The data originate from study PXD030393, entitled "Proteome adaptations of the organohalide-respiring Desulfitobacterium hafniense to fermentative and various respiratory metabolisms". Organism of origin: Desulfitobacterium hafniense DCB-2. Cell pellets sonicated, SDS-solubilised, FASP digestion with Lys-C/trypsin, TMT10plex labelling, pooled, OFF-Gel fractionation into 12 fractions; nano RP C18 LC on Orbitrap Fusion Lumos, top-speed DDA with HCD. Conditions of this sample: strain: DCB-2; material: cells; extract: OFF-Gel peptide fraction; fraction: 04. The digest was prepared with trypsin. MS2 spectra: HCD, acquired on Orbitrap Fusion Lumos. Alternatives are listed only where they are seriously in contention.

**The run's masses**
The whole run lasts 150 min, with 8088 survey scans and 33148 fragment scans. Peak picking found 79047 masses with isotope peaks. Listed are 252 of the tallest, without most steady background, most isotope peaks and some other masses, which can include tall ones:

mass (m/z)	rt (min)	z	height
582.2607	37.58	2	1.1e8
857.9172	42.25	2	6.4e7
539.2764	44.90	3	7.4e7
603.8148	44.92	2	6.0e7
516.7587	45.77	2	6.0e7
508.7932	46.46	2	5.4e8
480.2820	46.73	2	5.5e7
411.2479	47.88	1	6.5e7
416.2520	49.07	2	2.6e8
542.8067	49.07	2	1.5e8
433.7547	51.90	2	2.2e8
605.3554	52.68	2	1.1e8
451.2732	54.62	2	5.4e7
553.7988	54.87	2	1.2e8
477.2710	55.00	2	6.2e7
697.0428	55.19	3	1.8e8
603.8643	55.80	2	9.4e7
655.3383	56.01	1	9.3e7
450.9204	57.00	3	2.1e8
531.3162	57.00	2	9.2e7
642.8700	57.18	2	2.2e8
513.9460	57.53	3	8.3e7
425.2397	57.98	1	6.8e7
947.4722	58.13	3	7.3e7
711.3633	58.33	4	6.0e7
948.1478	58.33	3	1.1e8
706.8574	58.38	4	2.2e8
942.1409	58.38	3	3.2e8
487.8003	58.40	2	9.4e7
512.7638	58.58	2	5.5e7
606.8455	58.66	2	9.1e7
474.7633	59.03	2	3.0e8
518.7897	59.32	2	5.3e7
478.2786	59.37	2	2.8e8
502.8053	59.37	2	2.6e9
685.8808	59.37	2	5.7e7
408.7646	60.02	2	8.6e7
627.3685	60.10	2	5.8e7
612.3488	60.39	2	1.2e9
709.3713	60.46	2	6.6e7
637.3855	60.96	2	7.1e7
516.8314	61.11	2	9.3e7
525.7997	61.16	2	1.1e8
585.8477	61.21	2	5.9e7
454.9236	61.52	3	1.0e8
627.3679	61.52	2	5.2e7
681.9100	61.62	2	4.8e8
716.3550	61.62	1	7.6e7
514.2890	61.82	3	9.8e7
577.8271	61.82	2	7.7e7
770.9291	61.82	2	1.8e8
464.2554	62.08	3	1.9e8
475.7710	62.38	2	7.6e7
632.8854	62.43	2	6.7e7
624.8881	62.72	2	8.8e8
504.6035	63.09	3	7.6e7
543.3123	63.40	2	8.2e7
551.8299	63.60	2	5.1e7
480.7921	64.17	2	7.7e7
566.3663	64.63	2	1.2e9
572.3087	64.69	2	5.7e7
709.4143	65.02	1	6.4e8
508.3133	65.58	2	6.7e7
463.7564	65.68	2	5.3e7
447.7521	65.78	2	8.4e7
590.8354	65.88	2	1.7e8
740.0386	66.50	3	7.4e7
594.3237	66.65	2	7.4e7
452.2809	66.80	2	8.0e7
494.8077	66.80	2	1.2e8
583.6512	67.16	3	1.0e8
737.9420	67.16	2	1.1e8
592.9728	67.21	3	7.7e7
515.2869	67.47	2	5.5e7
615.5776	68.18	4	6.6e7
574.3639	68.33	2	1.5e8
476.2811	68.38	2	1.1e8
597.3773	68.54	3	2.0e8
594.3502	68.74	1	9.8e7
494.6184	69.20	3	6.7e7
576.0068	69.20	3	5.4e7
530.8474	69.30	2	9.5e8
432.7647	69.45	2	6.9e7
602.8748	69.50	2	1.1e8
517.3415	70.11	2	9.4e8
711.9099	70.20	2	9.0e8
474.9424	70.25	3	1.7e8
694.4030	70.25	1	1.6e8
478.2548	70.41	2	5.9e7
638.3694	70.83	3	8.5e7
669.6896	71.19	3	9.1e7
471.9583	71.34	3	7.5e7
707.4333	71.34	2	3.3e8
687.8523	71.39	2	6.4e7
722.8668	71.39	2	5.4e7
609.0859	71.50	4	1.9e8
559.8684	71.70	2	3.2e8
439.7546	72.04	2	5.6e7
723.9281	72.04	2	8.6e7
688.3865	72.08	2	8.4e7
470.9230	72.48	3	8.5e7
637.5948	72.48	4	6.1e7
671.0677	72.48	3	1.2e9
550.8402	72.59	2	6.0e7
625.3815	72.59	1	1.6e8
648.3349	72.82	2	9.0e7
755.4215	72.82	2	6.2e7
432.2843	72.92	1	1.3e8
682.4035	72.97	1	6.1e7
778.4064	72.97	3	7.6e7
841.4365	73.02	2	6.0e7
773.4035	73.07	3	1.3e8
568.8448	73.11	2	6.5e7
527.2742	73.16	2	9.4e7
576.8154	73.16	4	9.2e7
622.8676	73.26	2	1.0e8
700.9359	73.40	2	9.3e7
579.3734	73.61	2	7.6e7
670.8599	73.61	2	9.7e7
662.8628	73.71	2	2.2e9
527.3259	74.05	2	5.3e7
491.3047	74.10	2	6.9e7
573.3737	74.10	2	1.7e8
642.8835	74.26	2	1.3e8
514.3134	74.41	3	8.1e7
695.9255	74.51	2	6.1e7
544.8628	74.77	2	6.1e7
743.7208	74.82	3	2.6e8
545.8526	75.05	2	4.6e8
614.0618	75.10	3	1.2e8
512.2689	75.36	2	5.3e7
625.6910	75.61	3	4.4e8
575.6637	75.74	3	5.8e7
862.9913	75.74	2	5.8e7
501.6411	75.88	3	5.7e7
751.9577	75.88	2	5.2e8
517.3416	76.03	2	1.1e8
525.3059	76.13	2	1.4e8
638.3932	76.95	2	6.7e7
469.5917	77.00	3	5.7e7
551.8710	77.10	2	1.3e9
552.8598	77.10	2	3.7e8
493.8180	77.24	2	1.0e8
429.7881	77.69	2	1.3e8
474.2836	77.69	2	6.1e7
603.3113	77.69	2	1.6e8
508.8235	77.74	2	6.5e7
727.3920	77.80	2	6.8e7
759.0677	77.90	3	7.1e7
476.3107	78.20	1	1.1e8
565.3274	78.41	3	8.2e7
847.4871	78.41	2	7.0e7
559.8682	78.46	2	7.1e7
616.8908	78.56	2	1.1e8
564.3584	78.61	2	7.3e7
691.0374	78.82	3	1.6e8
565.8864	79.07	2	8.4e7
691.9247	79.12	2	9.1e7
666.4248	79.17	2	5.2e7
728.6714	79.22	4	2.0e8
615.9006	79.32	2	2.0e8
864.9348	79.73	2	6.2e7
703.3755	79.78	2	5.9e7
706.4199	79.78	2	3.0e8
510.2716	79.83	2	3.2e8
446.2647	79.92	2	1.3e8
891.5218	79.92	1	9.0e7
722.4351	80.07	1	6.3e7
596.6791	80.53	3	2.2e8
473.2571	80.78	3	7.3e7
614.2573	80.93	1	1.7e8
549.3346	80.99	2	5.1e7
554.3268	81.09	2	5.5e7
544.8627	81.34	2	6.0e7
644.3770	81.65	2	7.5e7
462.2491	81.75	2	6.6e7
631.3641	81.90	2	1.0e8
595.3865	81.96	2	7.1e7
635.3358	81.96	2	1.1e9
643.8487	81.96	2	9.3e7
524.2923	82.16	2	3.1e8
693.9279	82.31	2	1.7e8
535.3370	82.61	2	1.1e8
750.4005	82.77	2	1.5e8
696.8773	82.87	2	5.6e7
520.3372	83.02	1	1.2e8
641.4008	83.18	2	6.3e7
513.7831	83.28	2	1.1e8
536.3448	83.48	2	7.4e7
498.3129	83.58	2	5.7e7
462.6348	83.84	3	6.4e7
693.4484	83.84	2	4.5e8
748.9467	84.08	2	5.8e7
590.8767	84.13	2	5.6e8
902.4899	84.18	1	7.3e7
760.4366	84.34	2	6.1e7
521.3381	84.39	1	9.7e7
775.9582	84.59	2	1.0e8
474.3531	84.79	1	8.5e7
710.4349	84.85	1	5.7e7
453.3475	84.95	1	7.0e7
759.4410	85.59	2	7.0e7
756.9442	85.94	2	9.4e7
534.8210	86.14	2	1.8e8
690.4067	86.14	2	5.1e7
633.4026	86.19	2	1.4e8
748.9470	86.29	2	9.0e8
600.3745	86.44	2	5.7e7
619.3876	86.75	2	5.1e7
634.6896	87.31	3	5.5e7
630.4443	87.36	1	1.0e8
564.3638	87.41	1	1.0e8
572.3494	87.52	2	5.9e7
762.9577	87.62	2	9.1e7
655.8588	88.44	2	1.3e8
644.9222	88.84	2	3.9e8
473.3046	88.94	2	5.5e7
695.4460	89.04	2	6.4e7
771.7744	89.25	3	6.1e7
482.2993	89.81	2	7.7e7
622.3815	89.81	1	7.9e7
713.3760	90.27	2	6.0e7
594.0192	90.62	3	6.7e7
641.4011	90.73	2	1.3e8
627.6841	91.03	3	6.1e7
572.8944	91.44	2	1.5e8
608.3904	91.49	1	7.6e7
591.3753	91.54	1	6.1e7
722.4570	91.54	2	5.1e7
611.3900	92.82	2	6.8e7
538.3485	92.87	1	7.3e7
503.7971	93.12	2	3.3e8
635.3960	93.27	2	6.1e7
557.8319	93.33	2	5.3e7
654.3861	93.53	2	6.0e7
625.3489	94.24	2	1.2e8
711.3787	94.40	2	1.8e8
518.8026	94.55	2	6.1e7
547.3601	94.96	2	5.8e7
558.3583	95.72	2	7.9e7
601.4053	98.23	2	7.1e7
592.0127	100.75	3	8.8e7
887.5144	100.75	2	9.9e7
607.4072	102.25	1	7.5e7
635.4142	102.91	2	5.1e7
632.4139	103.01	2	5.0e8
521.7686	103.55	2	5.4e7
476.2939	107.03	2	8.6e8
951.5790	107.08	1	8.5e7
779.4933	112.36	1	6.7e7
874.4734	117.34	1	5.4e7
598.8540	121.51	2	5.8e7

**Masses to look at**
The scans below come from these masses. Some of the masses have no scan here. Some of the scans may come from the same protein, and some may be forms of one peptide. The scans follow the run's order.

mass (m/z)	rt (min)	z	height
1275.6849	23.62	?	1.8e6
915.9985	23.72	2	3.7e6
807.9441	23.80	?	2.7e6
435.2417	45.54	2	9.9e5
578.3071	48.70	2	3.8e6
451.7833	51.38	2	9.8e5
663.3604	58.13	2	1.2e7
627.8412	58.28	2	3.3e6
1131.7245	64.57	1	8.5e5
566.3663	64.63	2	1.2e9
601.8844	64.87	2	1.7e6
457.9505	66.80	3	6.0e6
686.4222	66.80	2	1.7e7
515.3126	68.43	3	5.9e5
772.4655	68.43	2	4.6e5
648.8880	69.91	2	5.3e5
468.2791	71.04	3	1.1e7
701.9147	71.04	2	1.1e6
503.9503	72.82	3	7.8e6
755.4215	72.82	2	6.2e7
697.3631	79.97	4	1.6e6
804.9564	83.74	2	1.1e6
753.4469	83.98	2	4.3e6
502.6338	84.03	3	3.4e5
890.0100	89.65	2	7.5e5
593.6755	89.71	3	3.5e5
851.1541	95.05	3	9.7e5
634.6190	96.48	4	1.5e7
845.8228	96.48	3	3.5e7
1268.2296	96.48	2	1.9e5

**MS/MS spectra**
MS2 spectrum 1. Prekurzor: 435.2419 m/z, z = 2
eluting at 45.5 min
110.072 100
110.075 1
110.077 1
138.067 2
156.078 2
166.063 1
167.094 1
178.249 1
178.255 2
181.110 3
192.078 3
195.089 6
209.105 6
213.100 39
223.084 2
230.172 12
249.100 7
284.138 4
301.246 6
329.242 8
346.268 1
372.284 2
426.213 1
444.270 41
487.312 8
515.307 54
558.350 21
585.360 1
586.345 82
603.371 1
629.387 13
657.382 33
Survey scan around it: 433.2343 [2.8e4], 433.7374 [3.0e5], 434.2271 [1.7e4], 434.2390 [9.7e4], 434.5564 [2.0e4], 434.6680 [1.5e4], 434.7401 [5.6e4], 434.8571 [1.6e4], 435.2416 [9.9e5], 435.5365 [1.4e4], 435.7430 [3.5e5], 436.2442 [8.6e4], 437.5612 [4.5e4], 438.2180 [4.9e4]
Proposed sequence: (+229.16)-VDAAAHG - fairly high
Annotation: H immonium (110.072), int(AH-CO) (181.110), y2-H2O (195.089), int(AH) (209.105), y2 (213.100), intact tag (230.172), y3 (284.138), a1 (301.246), b1 (329.242), y5 (426.213), b2 (444.270), a3 (487.312), b3 (515.307), a4 (558.350), b4 (586.345), a5 (629.387), b5 (657.382)

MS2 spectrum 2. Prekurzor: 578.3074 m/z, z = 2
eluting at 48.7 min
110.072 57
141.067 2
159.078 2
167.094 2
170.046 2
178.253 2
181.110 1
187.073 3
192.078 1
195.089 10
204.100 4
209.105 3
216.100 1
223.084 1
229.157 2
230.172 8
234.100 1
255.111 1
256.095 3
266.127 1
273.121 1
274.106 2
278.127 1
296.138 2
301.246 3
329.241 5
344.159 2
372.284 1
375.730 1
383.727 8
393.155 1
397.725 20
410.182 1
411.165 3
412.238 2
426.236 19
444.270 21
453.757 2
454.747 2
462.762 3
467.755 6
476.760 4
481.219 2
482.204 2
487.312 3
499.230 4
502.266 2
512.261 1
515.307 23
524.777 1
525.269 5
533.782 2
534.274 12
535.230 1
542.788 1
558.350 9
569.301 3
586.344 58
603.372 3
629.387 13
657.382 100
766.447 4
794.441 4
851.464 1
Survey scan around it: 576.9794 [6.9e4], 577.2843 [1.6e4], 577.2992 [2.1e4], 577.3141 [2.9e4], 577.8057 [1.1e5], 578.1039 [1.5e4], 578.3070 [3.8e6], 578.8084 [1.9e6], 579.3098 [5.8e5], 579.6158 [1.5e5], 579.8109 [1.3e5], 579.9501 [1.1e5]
Compared with scan 1, this peptide measures about 286.13 Da heavier. Shared peaks include scan 1's b1, b2, b3, b4 and b5. Shifted by that mass: scan 1's y2 to 499.230 (y5 here).
Proposed sequence: (+229.16)-VDAAAHGTNA - high
Annotation: H immonium (110.072), int(GT-H2O) (141.067), int(GT) (159.078), int(HG-CO) (167.094), int(AH-CO) (181.110), y2-NH3 (187.073), int(HG) (195.089), y2 (204.100), int(AH) (209.105), int(TN) (216.100), intact tag (230.172), int(GTN-H2O) (255.111), int(AHG) (266.127), int(GTN) (273.121), int(HGT-H2O) (278.127), int(HGT) (296.138), a1 (301.246), b1 (329.241), y4-H2O (344.159), b6(2+) (397.725), int(HGTN) (410.182), b7(2+) (426.236), b2 (444.270), b8-H2O(2+) (467.755), b8(2+) (476.760), y5-H2O (481.219), y5-NH3 (482.204), a3 (487.312), y5 (499.230), b3 (515.307), b9-H2O(2+) (524.777), b9-NH3(2+) (525.269), b9(2+) (533.782), a4 (558.350), parent-H2O(2+) (569.301), b4 (586.344), a5 (629.387), b5 (657.382), a6 (766.447), b6 (794.441), b7 (851.464)

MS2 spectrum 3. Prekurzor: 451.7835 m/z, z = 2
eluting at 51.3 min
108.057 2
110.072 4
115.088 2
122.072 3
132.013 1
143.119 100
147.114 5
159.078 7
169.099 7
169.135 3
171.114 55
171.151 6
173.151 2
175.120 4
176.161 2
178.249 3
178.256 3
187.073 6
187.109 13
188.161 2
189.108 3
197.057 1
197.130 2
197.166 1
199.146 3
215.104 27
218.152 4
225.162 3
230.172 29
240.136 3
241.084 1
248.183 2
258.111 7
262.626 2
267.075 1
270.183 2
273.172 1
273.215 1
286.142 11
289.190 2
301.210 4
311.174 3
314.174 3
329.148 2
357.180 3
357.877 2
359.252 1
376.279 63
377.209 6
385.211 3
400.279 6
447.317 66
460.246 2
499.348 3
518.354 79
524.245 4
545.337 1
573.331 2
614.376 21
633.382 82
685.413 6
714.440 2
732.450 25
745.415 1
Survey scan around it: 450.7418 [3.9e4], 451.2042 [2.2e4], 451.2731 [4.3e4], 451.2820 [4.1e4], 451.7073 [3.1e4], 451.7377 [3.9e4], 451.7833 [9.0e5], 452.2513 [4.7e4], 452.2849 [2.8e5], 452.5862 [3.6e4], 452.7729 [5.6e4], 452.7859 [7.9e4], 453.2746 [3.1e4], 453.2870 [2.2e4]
Proposed sequence: AVVDAAK(+229.16) - fairly high
Annotation: a2 (143.119), int(DA-CO) (159.078), b2 (171.114), int(VV-CO) (171.151), int(DA) (187.073), int(VD-CO) (187.109), int(VV) (199.146), int(VD) (215.104), intact tag (230.172), int(DAA) (258.111), b3 (270.183), int(VDA) (286.142), int(VVD) (314.174), int(VDAA) (357.180), y1-NH3 (359.252), y1 (376.279), b4 (385.211), y2 (447.317), y3 (518.354), y4 (633.382), y5-H2O (714.440), y5 (732.450)

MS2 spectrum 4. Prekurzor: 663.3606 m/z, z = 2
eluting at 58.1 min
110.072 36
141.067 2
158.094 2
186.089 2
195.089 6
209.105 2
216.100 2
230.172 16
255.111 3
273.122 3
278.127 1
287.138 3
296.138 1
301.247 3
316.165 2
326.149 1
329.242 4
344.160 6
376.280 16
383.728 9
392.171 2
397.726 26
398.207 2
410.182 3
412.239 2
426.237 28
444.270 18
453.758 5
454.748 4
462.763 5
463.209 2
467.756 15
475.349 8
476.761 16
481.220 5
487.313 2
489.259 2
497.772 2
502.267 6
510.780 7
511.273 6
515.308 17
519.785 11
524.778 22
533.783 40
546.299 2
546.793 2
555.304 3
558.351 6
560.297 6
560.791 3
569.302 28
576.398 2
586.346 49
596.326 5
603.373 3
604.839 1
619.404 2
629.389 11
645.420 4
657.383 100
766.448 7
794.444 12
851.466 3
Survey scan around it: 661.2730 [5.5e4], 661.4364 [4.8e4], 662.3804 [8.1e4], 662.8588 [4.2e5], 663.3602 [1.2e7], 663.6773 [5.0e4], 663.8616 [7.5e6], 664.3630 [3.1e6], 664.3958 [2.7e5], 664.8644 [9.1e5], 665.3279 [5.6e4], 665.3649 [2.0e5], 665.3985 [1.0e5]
Compared with scan 2, this peptide measures about 170.11 Da heavier. The peaks in common include that scan's b4, b5, b6, b6(2+), b7, b7(2+), b8(2+) and b9(2+).
Proposed sequence: (+229.16)-VDAAAHGTNAVA - high
Annotation: H immonium (110.072), int(NA-CO) (158.094), int(NA) (186.089), int(HG) (195.089), int(AH) (209.105), int(TN) (216.100), intact tag (230.172), int(GTN-H2O) (255.111), int(GTN) (273.122), int(HGT-H2O) (278.127), int(TNA) (287.138), int(HGT) (296.138), a1 (301.247), b1 (329.242), int(GTNA) (344.160), b6(2+) (397.726), int(HGTN) (410.182), b7(2+) (426.237), b2 (444.270), b8-H2O(2+) (467.756), b8(2+) (476.761), a3 (487.313), b3 (515.308), b9-H2O(2+) (524.778), b9(2+) (533.783), a4 (558.351), b10-H2O(2+) (560.297), b10-NH3(2+) (560.791), b10(2+) (569.302), b4 (586.346), a5 (629.389), b5 (657.383), a6 (766.448), b6 (794.444), b7 (851.466)

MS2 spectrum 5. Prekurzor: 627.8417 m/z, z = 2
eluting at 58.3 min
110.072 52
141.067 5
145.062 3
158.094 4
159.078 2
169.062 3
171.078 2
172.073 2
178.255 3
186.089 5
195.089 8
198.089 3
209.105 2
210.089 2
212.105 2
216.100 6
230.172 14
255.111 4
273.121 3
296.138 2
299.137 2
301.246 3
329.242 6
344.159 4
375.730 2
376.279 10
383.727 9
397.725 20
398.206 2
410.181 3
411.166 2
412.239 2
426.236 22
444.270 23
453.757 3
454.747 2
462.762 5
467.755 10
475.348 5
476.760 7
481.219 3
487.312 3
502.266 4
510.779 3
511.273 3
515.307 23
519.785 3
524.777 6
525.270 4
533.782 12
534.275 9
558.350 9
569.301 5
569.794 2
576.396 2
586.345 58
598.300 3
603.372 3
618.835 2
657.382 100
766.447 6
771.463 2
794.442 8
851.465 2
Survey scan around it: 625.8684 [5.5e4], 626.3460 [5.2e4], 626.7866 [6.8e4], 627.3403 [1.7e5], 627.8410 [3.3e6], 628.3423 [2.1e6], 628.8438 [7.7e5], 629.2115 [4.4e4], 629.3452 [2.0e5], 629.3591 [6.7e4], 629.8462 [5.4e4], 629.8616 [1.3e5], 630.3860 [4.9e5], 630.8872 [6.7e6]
Compared with scan 4, this peptide measures about 71.04 Da lighter. The peaks in common include scan 4's b5, b6, b6(2+), b7, b7(2+), b8(2+), b9(2+) and b10(2+).
Proposed sequence: (+229.16)-VDAAAHGTNAV - high
Annotation: H immonium (110.072), int(GT-H2O) (141.067), int(NA-CO) (158.094), int(GT) (159.078), int(NA) (186.089), int(HG) (195.089), int(TN-H2O) (198.089), int(AH) (209.105), int(TN) (216.100), intact tag (230.172), int(GTN-H2O) (255.111), int(GTN) (273.121), int(HGT) (296.138), a1 (301.246), b1 (329.242), int(GTNA) (344.159), b6(2+) (397.725), int(HGTN) (410.181), b7(2+) (426.236), b2 (444.270), b8-H2O(2+) (467.755), b8(2+) (476.760), a3 (487.312), b3 (515.307), b9-H2O(2+) (524.777), b9-NH3(2+) (525.270), b9(2+) (533.782), a4 (558.350), b10(2+) (569.301), b4 (586.345), y6 (598.300), parent-H2O(2+) (618.835), b5 (657.382), a6 (766.447), b6 (794.442), b7 (851.465)

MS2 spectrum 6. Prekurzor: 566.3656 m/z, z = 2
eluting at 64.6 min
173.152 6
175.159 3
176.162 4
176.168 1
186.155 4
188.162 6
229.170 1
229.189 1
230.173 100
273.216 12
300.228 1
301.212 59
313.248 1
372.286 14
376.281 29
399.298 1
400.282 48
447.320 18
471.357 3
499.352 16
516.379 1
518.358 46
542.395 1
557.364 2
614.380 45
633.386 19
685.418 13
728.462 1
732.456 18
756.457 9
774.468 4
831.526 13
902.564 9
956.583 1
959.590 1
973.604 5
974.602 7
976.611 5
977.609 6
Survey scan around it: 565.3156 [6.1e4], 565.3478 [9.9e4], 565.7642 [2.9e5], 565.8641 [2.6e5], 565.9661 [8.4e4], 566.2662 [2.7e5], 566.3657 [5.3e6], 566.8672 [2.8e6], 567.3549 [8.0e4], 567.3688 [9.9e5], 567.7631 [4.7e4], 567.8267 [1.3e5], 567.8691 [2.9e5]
Against scan 3, the neutral mass is about 229.16 Da heavier. The peaks in common include that scan's y1, y2, y3, y4 and y5. Shifted by that mass: that scan's b2 to 400.282, b3 to 499.352, b4 to 614.380.
Proposed sequence: (+229.16)-AVVDAAK(+229.16) - high
Annotation: intact tag (230.173), a1 (273.216), b1 (301.212), a2 (372.286), y1 (376.281), b2 (400.282), y2 (447.320), a3 (471.357), b3 (499.352), y3 (518.358), parent-H2O(2+) (557.364), b4 (614.380), y4 (633.386), b5 (685.418), a6 (728.462), y5 (732.456), b6 (756.457), y6 (831.526)

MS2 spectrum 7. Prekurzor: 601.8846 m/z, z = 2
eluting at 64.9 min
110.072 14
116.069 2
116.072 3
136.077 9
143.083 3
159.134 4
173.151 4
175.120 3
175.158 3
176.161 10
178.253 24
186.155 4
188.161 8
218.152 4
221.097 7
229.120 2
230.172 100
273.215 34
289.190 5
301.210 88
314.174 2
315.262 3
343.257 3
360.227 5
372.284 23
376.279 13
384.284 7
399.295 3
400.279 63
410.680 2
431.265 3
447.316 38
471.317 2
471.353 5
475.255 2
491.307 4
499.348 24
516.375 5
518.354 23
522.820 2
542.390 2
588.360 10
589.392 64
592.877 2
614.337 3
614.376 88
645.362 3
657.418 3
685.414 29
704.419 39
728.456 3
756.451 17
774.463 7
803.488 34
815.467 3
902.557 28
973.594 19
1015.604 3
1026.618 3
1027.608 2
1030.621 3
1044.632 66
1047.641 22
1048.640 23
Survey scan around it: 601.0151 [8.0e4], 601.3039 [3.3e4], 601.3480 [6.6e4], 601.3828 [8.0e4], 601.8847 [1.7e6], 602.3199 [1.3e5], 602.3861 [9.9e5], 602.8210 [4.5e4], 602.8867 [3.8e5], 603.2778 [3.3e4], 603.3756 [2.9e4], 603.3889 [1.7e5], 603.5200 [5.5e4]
Compared with scan 6, the neutral mass is about 71.04 Da heavier. Shared peaks include that scan's b1, b2, b3, b4, b5 and b6. Moved by the same mass: that scan's y1 to 447.316 (y2 here), y2 to 518.354 (y3 here), y3 to 589.392 (y4 here), y4 to 704.419 (y5 here), y5 to 803.488 (y6 here).
Proposed sequence: (+229.16)-AVVDAAK(+229.16)A - high
Annotation: int(AA) (143.083), intact tag (230.172), a1 (273.215), b1 (301.210), int(VVD) (314.174), a2 (372.284), b2 (400.279), y2 (447.316), a3 (471.353), b3 (499.348), y3 (518.354), y4 (589.392), parent-H2O(2+) (592.877), b4 (614.376), a5 (657.418), b5 (685.414), y5 (704.419), a6 (728.456), b6 (756.451), y6 (803.488), y7 (902.557)

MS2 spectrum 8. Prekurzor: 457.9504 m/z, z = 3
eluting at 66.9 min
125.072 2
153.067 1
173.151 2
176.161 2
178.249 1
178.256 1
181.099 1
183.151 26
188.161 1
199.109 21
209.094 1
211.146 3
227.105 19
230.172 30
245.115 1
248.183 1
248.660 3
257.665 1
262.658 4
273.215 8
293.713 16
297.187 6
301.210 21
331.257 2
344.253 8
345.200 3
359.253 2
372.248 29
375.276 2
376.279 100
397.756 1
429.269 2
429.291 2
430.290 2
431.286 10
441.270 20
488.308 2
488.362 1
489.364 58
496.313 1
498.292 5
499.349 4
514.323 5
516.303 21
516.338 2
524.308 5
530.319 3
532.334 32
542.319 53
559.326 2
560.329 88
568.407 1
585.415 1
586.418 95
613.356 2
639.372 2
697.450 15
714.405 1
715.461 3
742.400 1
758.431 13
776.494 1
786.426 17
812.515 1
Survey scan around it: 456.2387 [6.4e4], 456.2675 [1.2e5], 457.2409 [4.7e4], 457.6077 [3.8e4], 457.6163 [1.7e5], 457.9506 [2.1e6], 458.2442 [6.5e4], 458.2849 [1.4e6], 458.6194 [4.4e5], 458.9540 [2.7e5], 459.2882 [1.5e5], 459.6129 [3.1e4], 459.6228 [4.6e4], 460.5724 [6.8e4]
Proposed sequence: (+229.16)-AASTPEPIK(+229.16) - high
Annotation: int(TP-H2O) (181.099), int(PI-CO) (183.151), int(TP) (199.109), int(PE-H2O) (209.094), int(PI) (211.146), int(PE) (227.105), intact tag (230.172), a1 (273.215), y3(2+) (293.713), b1 (301.210), a2 (344.253), y1-NH3 (359.253), b2 (372.248), y1 (376.279), y5-H2O(2+) (397.756), a3 (431.286), b3-H2O (441.270), y2 (489.364), a4 (532.334), b4-H2O (542.319), b4 (560.329), y3-H2O (568.407), y3 (586.418), b5-H2O (639.372), y4-H2O (697.450), y4 (715.461), a6 (758.431), b6 (786.426), y5 (812.515)

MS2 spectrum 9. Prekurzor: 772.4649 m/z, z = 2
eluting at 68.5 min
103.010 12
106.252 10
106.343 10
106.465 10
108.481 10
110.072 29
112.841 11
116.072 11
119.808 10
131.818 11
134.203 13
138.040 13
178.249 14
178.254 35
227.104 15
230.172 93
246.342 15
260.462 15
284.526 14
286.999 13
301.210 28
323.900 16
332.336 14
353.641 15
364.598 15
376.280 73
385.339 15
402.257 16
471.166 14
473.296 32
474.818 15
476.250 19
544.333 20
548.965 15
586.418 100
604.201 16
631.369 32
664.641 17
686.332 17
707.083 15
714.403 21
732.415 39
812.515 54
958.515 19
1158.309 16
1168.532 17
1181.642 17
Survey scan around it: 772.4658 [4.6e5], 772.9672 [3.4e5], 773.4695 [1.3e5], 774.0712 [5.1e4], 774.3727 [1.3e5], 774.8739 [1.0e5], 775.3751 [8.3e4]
Relative to scan 8, the neutral mass is about 172.09 Da heavier. The peaks in common include that scan's b1, y1, y3 and y5. Shifted by that mass: scan 8's b2 to 544.333 (b4 here), b4 to 732.415 (b6 here), b6 to 958.515 (b8 here).
Proposed sequence: (+229.16)-ATAASTPEPIK(+229.16) - high
Annotation: int(PE) (227.104), intact tag (230.172), b1 (301.210), y1 (376.280), b2 (402.257), b3 (473.296), b4 (544.333), y3 (586.418), b5 (631.369), b6-H2O (714.403), b6 (732.415), y5 (812.515), b8 (958.515)

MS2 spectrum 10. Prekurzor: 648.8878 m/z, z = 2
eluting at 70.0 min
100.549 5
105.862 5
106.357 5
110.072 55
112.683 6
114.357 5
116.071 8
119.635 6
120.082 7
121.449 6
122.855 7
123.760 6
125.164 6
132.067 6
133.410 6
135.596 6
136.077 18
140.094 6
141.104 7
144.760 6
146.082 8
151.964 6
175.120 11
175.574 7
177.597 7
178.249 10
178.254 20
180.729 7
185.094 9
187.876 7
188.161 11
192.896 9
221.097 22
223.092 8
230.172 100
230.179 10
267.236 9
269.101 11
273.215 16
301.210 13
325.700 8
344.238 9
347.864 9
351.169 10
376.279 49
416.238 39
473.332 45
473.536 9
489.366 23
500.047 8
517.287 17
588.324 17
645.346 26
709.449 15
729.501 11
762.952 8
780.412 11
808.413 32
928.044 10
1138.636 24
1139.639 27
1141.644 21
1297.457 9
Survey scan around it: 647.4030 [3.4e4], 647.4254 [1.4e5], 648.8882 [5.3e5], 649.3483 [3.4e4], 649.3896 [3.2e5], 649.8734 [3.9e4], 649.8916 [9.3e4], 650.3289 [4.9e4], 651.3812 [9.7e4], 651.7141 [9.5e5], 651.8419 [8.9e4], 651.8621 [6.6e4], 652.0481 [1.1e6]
Proposed sequence: (+229.16)-ADTAGYIK(+229.16) - high
Annotation: Y immonium (136.077), intact tag (230.172), a1 (273.215), b1 (301.210), y1 (376.279), b2 (416.238), y2 (489.366), b3 (517.287), b4 (588.324), b5 (645.346), y4 (709.449), a6 (780.412), b6 (808.413)

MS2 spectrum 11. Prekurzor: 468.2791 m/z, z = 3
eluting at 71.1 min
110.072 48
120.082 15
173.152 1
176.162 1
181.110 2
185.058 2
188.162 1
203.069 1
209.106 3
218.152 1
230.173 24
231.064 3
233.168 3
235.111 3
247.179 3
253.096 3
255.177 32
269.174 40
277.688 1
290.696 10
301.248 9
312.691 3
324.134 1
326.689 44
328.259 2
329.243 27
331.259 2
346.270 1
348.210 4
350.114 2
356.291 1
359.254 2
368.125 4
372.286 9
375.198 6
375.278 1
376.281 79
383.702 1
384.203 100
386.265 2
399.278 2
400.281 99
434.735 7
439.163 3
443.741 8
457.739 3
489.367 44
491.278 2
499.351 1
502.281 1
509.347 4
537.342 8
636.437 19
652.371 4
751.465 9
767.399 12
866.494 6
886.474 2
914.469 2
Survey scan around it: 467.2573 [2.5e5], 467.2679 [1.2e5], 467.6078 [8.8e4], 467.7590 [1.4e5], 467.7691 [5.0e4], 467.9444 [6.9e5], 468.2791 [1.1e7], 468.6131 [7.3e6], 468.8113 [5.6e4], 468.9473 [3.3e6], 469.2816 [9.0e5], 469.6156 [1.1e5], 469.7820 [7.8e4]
Proposed sequence: (+229.16)-VAHDDFIK(+229.16) - high
Annotation: H immonium (110.072), F immonium (120.082), int(AH-CO) (181.110), int(DD-CO) (203.069), int(AH) (209.106), intact tag (230.173), int(DD) (231.064), int(HD) (253.096), b3(2+) (269.174), a1 (301.248), int(AHD) (324.134), b4(2+) (326.689), b1 (329.243), y1-NH3 (359.254), int(HDD) (368.125), a2 (372.286), b5-H2O(2+) (375.198), y1 (376.281), b5(2+) (384.203), b2 (400.281), int(AHDD) (439.163), b6(2+) (457.739), y2 (489.367), y6(2+) (502.281), a3 (509.347), b3 (537.342), y3 (636.437), b4 (652.371), y4 (751.465), b5 (767.399), y5 (866.494), a6 (886.474), b6 (914.469)

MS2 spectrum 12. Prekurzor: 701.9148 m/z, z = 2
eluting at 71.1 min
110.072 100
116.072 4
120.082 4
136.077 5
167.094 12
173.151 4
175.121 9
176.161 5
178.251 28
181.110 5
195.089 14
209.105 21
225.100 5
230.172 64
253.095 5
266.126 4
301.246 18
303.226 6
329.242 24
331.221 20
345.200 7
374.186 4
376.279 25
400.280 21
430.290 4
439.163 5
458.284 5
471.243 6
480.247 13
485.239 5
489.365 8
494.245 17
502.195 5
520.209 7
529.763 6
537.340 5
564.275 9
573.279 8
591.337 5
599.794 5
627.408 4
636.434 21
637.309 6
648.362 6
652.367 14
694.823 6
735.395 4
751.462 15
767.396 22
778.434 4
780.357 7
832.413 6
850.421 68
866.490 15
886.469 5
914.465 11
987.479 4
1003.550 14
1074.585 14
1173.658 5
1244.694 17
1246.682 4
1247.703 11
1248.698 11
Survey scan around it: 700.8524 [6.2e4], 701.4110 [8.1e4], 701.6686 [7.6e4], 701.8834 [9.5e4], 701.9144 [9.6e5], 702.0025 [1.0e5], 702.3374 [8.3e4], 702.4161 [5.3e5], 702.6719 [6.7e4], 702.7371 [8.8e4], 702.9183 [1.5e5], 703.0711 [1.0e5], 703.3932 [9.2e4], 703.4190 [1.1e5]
The same neutral mass as scan 11, at another charge and at about the same time. Recurring here: scan 11's b4, b5, b6, y1, y2, y3, y4 and y5.
Proposed sequence: (+229.16)-VAHDDFIK(+229.16) - high
Annotation: H immonium (110.072), F immonium (120.082), int(AH-CO) (181.110), int(AH) (209.105), int(HD-CO) (225.100), intact tag (230.172), int(HD) (253.095), a1 (301.246), b1 (329.242), y1 (376.279), b2 (400.280), int(AHDD) (439.163), y2 (489.365), b3 (537.340), y3 (636.434), b4 (652.367), y4 (751.462), b5 (767.396), y5 (866.490), a6 (886.469), b6 (914.465), y6 (1003.550), y7 (1074.585)

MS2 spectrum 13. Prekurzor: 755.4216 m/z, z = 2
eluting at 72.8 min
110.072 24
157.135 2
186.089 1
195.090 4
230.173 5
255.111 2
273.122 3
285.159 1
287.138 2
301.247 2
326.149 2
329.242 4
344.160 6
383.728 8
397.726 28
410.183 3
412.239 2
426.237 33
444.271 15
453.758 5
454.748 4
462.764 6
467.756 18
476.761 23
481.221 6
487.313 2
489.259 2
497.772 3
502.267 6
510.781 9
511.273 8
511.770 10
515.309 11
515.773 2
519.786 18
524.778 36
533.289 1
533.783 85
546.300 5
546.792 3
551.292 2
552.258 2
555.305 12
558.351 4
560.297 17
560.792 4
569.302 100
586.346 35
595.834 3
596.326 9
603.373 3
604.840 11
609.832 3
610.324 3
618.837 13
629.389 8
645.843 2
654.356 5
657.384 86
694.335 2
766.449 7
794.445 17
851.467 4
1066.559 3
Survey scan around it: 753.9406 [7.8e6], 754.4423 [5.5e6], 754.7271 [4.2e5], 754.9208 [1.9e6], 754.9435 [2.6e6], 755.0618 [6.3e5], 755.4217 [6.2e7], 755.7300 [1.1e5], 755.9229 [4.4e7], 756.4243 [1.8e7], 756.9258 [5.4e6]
Against scan 4, the neutral mass is about 184.12 Da heavier. Shared peaks include scan 4's b4, b5, b6, b7, b7(2+), b8(2+), b9(2+) and b10(2+).
Proposed sequence: (+229.16)-VDAAAHGTNAVAIA - high
Annotation: H immonium (110.072), int(NA) (186.089), int(HG) (195.090), intact tag (230.173), int(GTN-H2O) (255.111), int(GTN) (273.122), int(NAV) (285.159), int(TNA) (287.138), a1 (301.247), b1 (329.242), int(GTNA) (344.160), int(HGTN) (410.183), b7(2+) (426.237), b2 (444.271), b8-H2O(2+) (467.756), b8(2+) (476.761), a3 (487.313), b3 (515.309), b9-H2O(2+) (524.778), b9(2+) (533.783), a4 (558.351), b10-H2O(2+) (560.297), b10-NH3(2+) (560.792), b10(2+) (569.302), b4 (586.346), b11-H2O(2+) (609.832), b11-NH3(2+) (610.324), b11(2+) (618.837), a5 (629.389), b12-NH3(2+) (645.843), b12(2+) (654.356), b5 (657.384), a6 (766.449), b6 (794.445), b7 (851.467), b9 (1066.559)

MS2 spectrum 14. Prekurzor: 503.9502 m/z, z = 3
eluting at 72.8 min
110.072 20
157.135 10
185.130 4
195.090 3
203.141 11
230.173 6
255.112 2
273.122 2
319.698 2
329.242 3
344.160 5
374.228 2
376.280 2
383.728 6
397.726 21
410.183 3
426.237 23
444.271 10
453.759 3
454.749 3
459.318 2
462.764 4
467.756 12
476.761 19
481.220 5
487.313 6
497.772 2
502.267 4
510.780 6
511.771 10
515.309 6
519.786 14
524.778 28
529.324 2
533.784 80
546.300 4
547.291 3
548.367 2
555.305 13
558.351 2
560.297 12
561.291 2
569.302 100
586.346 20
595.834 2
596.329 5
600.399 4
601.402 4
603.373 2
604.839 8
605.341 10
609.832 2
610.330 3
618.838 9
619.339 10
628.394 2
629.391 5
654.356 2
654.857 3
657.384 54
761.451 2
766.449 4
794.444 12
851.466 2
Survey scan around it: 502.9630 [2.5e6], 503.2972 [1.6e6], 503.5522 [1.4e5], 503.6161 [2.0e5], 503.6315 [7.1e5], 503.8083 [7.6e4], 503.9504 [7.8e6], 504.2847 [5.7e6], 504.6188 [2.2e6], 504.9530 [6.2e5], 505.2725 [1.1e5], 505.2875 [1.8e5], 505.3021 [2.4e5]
The same neutral mass as scan 13, in a different charge state and at about the same time. Shared peaks include scan 13's b6, b7, b7(2+), b8(2+), b9(2+), b10(2+), b11(2+) and b12(2+).
Proposed sequence: (+229.16)-VDAAAHGTNAVAIA - high
Annotation: H immonium (110.072), y2-H2O (185.130), int(HG) (195.090), y2 (203.141), intact tag (230.173), int(GTN-H2O) (255.112), int(GTN) (273.122), b1 (329.242), int(GTNA) (344.160), b6(2+) (397.726), int(HGTN) (410.183), b7(2+) (426.237), b2 (444.271), b8-H2O(2+) (467.756), b8(2+) (476.761), a3 (487.313), b3 (515.309), b9-H2O(2+) (524.778), b9(2+) (533.784), a4 (558.351), b10-H2O(2+) (560.297), b10(2+) (569.302), b4 (586.346), b11-H2O(2+) (609.832), b11-H2O(2+) M+1 (610.330), b11(2+) (618.838), b11(2+) M+1 (619.339), a5 (629.391), b12(2+) (654.356), b12(2+) M+1 (654.857), b5 (657.384), a6 (766.449), b6 (794.444), b7 (851.466)

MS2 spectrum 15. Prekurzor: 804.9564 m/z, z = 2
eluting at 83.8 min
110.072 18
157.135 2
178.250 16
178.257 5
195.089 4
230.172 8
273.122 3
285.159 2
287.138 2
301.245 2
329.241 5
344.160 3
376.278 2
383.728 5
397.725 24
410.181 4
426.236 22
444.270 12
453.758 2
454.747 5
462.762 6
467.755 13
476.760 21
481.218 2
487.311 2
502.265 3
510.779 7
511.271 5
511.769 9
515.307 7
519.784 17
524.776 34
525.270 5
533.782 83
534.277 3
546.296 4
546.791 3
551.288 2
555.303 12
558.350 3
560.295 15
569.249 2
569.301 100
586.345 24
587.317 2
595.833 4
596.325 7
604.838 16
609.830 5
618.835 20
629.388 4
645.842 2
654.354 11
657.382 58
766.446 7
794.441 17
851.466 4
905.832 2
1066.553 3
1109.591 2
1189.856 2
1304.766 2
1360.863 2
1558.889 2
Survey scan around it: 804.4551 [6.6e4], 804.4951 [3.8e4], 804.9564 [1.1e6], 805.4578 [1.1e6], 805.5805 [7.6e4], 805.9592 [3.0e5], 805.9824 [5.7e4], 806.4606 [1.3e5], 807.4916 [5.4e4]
Relative to scan 14, this peptide measures about 99.07 Da heavier. Shared peaks include that scan's b6, b7, b7(2+), b8(2+), b9(2+), b10(2+), b11(2+) and b12(2+).
Proposed sequence: (+229.16)-VDAAAHGTNAVAIAV - high
Annotation: H immonium (110.072), int(HG) (195.089), intact tag (230.172), int(GTN) (273.122), int(NAV) (285.159), int(TNA) (287.138), a1 (301.245), b1 (329.241), int(GTNA) (344.160), int(HGTN) (410.181), b7(2+) (426.236), b2 (444.270), b8-H2O(2+) (467.755), b8(2+) (476.760), a3 (487.311), b3 (515.307), b9-H2O(2+) (524.776), b9-NH3(2+) (525.270), b9(2+) (533.782), a4 (558.350), b10-H2O(2+) (560.295), b10(2+) (569.301), b4 (586.345), b11-H2O(2+) (609.830), b11(2+) (618.835), a5 (629.388), b12-NH3(2+) (645.842), b12(2+) (654.354), b5 (657.382), a6 (766.446), b6 (794.441), b7 (851.466), b9 (1066.553)

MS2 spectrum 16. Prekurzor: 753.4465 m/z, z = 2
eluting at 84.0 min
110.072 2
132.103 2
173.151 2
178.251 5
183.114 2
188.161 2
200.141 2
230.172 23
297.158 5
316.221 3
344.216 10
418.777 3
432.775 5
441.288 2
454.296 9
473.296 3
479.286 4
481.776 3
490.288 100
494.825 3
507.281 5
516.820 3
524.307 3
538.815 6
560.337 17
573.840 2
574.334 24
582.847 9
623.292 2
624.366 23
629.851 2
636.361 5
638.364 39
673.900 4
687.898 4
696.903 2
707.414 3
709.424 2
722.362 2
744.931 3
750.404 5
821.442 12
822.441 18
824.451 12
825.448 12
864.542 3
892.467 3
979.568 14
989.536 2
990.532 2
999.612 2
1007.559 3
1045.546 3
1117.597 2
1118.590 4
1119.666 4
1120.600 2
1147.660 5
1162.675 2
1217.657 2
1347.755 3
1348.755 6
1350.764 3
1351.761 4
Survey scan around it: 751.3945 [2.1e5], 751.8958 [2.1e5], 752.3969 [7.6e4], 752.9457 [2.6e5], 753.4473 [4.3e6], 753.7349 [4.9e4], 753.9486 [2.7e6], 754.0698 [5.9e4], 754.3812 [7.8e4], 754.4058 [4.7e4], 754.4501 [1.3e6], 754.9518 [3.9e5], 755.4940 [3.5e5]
Proposed sequence: (+229.16)-NYK(+229.16)DPAQVL - high
Annotation: y1 (132.103), intact tag (230.172), int(PAQ) (297.158), a1 (316.221), b1 (344.216), int(K(+229.16)D) (473.296), a2 (479.286), b4-NH3(2+) (481.776), b4(2+) (490.288), b2 (507.281), b5(2+) (538.815), b6(2+) (574.334), b7-NH3(2+) (629.851), int(YK(+229.16)D) (636.361), b7(2+) (638.364), b8(2+) (687.898), parent-NH3(2+) (744.931), b3 (864.542), b4 (979.568), y7 (999.612), a6 (1119.666), b6 (1147.660), y8 (1162.675)

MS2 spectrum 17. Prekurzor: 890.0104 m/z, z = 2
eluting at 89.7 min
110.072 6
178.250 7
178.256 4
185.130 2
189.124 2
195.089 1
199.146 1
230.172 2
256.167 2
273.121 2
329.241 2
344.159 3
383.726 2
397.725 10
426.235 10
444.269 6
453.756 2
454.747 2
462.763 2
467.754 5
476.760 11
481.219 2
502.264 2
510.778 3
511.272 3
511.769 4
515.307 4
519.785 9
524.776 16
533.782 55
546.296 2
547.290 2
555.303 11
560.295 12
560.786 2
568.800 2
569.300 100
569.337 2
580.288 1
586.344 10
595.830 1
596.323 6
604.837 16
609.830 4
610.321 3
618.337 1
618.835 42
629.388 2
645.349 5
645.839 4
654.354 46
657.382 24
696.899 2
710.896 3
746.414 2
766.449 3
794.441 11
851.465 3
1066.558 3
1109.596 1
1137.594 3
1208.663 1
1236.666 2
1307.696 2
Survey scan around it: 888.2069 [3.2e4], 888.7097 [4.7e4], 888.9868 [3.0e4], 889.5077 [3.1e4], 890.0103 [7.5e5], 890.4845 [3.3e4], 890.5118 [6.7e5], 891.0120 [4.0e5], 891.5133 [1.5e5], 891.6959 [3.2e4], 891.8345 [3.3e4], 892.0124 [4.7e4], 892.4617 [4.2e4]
Relative to scan 15, this peptide measures about 170.11 Da heavier. Recurring here: that scan's b6, b7, b8(2+), b9, b9(2+), b10(2+), b11(2+) and b12(2+).
Proposed sequence: (+229.16)-VDAAAHGTNAVAIAVVA - high
Annotation: H immonium (110.072), int(AI) (185.130), y2 (189.124), int(HG) (195.089), int(VV) (199.146), intact tag (230.172), int(AIA) (256.167), int(GTN) (273.121), b1 (329.241), int(GTNA) (344.159), b2 (444.269), b8-H2O(2+) (467.754), b8(2+) (476.760), b3 (515.307), b9-H2O(2+) (524.776), b9(2+) (533.782), b10-H2O(2+) (560.295), b10-NH3(2+) (560.786), b10(2+) (569.300), b4 (586.344), b11-H2O(2+) (609.830), b11-NH3(2+) (610.321), b11(2+) (618.835), a5 (629.388), b12-H2O(2+) (645.349), b12-NH3(2+) (645.839), b12(2+) (654.354), b5 (657.382), b13(2+) (710.896), b14(2+) (746.414), a6 (766.449), b6 (794.441), b7 (851.465), b9 (1066.558), a10 (1109.596), b10 (1137.594), a11 (1208.663), b11 (1236.666), b12 (1307.696)

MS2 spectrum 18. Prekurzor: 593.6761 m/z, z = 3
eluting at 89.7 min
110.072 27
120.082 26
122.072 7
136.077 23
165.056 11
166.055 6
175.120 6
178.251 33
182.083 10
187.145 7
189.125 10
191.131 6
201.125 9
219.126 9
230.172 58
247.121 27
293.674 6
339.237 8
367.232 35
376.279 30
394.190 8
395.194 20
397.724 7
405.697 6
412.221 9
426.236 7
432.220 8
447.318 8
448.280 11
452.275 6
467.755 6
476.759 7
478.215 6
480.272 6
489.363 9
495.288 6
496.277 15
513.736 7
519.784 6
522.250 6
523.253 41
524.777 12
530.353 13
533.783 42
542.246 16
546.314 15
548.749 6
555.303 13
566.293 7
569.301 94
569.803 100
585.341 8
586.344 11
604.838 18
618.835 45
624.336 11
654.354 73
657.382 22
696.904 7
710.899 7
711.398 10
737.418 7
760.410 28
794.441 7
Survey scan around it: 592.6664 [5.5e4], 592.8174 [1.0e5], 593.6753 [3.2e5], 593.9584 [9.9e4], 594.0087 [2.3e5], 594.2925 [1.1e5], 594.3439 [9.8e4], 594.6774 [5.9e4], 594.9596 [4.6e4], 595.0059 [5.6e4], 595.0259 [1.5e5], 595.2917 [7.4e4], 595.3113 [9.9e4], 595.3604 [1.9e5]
Same neutral mass as scan 17, at another charge and at about the same time. The peaks in common include scan 17's b6, b8(2+), b9(2+), b10(2+), b11(2+), b12(2+), b13(2+) and y2.
Proposed sequence: (+229.16)-VDAAAHGTNAVAIAVVA - high
Annotation: H immonium (110.072), y2 (189.125), intact tag (230.172), b6(2+) (397.724), b7(2+) (426.236), b8-H2O(2+) (467.755), b8(2+) (476.759), b9-H2O(2+) (524.777), b9(2+) (533.783), b10(2+) (569.301), b10(2+) M+1 (569.803), b4 (586.344), b11(2+) (618.835), b12(2+) (654.354), b5 (657.382), b13(2+) (710.899), b13(2+) M+1 (711.398), b6 (794.441)

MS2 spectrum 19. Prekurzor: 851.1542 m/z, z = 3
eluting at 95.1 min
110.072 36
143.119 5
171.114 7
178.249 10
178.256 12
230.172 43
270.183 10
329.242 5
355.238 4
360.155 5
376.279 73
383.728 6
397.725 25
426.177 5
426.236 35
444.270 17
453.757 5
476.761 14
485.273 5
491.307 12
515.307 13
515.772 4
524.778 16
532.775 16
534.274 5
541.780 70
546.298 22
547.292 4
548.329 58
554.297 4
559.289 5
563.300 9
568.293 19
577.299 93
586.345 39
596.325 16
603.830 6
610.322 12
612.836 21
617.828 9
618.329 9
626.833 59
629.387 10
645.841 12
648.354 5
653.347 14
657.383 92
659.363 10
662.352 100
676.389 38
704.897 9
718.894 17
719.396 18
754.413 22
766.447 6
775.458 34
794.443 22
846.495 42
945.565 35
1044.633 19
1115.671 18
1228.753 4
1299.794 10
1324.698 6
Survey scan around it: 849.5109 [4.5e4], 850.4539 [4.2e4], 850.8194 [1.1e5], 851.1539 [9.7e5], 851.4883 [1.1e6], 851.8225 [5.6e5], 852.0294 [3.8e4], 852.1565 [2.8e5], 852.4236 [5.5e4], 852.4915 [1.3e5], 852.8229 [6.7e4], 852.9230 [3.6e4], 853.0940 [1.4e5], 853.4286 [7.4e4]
Proposed sequence: unassigned

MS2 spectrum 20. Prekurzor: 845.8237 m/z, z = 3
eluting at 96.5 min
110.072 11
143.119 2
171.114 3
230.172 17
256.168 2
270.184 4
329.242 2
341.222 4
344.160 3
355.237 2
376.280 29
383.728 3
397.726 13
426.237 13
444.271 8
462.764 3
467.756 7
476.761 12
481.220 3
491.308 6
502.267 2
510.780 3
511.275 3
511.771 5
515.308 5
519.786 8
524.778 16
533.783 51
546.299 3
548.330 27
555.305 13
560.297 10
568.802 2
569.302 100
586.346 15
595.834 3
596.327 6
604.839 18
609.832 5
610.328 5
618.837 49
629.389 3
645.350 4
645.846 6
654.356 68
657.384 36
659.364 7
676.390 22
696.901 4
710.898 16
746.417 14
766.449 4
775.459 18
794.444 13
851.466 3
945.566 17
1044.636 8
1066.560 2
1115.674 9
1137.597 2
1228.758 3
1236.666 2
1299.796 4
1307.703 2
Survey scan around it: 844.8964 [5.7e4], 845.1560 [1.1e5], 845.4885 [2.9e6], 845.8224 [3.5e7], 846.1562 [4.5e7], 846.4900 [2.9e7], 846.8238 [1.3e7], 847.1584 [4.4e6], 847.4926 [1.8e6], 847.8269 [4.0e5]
Relative to scan 18, the neutral mass is about 756.44 Da heavier. The peaks in common include that scan's b6(2+), b7(2+), b8(2+), b9(2+), b10(2+), b11(2+), b12(2+) and b13(2+). Shifted by that mass: scan 18's y2 to 945.566 (y7 here).
Proposed sequence: (+229.16)-VDAAAHGTNAVAIAVVAVQGDK(+229.16) - high
Annotation: H immonium (110.072), int(AV-CO) (143.119), int(AV) (171.114), intact tag (230.172), int(AIA) (256.168), int(AVV) (270.184), b1 (329.242), int(AVVA) (341.222), int(GTNA) (344.160), int(AVAI) (355.237), y1 (376.280), b6(2+) (397.726), b7(2+) (426.237), b2 (444.271), b8-H2O(2+) (467.756), b8(2+) (476.761), y2 (491.308), b3 (515.308), b9-H2O(2+) (524.778), b9(2+) (533.783), y3 (548.330), b10-H2O(2+) (560.297), b10(2+) (569.302), b4 (586.346), b11-H2O(2+) (609.832), b11-NH3(2+) (610.328), b11(2+) (618.837), a5 (629.389), b12-H2O(2+) (645.350), b12-NH3(2+) (645.846), b12(2+) (654.356), b5 (657.384), y4-NH3 (659.364), y4 (676.390), b13(2+) (710.898), b14(2+) (746.417), a6 (766.449), y5 (775.459), b6 (794.444), b7 (851.466), y7 (945.566), y8 (1044.636), b9 (1066.560), y9 (1115.674), b10 (1137.597), y10 (1228.758), b11 (1236.666), y11 (1299.796), b12 (1307.703)

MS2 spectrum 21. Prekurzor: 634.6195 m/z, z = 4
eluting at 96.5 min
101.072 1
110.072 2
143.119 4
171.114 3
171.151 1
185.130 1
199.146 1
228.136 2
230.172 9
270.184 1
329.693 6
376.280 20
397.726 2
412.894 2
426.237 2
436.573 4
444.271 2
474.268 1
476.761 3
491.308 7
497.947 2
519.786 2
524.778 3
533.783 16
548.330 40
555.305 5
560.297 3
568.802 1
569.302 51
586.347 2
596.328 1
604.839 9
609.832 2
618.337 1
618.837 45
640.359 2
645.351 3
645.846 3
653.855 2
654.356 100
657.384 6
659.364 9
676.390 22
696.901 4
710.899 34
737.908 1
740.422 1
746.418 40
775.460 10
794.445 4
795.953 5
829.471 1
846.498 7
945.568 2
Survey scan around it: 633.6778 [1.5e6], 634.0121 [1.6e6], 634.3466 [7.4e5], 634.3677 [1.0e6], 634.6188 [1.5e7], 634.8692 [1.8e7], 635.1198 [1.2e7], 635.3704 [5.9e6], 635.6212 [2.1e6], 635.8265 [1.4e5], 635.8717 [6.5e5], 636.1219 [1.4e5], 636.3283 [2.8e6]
Same neutral mass as scan 20, in a different charge state and at about the same time. The peaks in common include that scan's b13(2+), b14(2+), y1, y2, y3, y4, y5 and y7.
Proposed sequence: (+229.16)-VDAAAHGTNAVAIAVVAVQGDK(+229.16) - high
Annotation: Q immonium (101.072), H immonium (110.072), int(AV-CO) (143.119), int(AV) (171.114), int(VV-CO) (171.151), int(AI) (185.130), int(VV) (199.146), int(VQ) (228.136), intact tag (230.172), int(AVV) (270.184), y4-H2O(2+) (329.693), y1 (376.280), b6(2+) (397.726), b7(2+) (426.237), b2 (444.271), b8(2+) (476.761), y2 (491.308), b9-H2O(2+) (524.778), b9(2+) (533.783), y3 (548.330), b10-H2O(2+) (560.297), b10(2+) (569.302), b4 (586.347), b11-H2O(2+) (609.832), b11(2+) (618.837), b12-H2O(2+) (645.351), b12-NH3(2+) (645.846), b12(2+) (654.356), b5 (657.384), y4-NH3 (659.364), y4 (676.390), b13(2+) (710.899), b14-NH3(2+) (737.908), b14(2+) (746.418), y5 (775.460), b6 (794.445), b15(2+) (795.953), y6-NH3 (829.471), y6 (846.498), y7 (945.568)

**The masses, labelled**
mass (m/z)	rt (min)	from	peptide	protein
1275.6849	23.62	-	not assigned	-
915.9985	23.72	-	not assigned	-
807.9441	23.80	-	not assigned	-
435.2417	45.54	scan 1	(+229.16)-VDAAAHG	Uncharacterized protein (B8FRH6)
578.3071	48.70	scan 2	(+229.16)-VDAAAHGTNA	Uncharacterized protein (B8FRH6)
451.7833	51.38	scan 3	AVVDAAK(+229.16)	Uncharacterized protein (B8FRH6)
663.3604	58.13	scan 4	(+229.16)-VDAAAHGTNAVA	Uncharacterized protein (B8FRH6)
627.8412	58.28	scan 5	(+229.16)-VDAAAHGTNAV	Uncharacterized protein (B8FRH6)
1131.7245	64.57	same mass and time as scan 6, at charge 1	(+229.16)-AVVDAAK(+229.16)	Uncharacterized protein (B8FRH6)
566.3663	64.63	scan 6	(+229.16)-AVVDAAK(+229.16)	Uncharacterized protein (B8FRH6)
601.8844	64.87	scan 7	(+229.16)-AVVDAAK(+229.16)A	Uncharacterized protein (B8FRH6)
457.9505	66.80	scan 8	(+229.16)-AASTPEPIK(+229.16)	Uncharacterized protein (B8FRH6)
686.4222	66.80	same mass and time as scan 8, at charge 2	(+229.16)-AASTPEPIK(+229.16)	Uncharacterized protein (B8FRH6)
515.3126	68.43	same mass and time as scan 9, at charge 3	(+229.16)-ATAASTPEPIK(+229.16)	Uncharacterized protein (B8FRH6)
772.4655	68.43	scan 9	(+229.16)-ATAASTPEPIK(+229.16)	Uncharacterized protein (B8FRH6)
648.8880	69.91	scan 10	(+229.16)-ADTAGYIK(+229.16)	Uncharacterized protein (B8FRH6)
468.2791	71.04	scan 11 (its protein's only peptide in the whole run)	(+229.16)-VAHDDFIK(+229.16)	Hemerythrin-like metal-binding protein (B8FZG8) (rests on one peptide)
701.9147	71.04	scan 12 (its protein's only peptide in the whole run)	(+229.16)-VAHDDFIK(+229.16)	Hemerythrin-like metal-binding protein (B8FZG8) (rests on one peptide)
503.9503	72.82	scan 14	(+229.16)-VDAAAHGTNAVAIA	Uncharacterized protein (B8FRH6)
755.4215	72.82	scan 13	(+229.16)-VDAAAHGTNAVAIA	Uncharacterized protein (B8FRH6)
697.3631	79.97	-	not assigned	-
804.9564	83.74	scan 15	(+229.16)-VDAAAHGTNAVAIAV	Uncharacterized protein (B8FRH6)
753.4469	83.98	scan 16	(+229.16)-NYK(+229.16)DPAQVL	Uncharacterized protein (B8FRH6)
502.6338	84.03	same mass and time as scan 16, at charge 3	(+229.16)-NYK(+229.16)DPAQVL	Uncharacterized protein (B8FRH6)
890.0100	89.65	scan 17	(+229.16)-VDAAAHGTNAVAIAVVA	Uncharacterized protein (B8FRH6)
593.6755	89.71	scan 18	(+229.16)-VDAAAHGTNAVAIAVVA	Uncharacterized protein (B8FRH6)
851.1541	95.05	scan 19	not assigned	-
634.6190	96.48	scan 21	(+229.16)-VDAAAHGTNAVAIAVVAVQGDK(+229.16)	Uncharacterized protein (B8FRH6)
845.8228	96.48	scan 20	(+229.16)-VDAAAHGTNAVAIAVVAVQGDK(+229.16)	Uncharacterized protein (B8FRH6)
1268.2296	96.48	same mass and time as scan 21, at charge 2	(+229.16)-VDAAAHGTNAVAIAVVAVQGDK(+229.16)	Uncharacterized protein (B8FRH6)

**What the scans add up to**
- Scans 1, 2, 3, 4, 5, 6, 7, 8, 9, 10, 13, 14, 15, 16, 17, 18, 20 and 21: 14 peptides of Uncharacterized protein (Dhaf_3720, B8FRH6). These scans cover residues 27-37, 41-62, 92-100 and 166-181 of its 183 residues.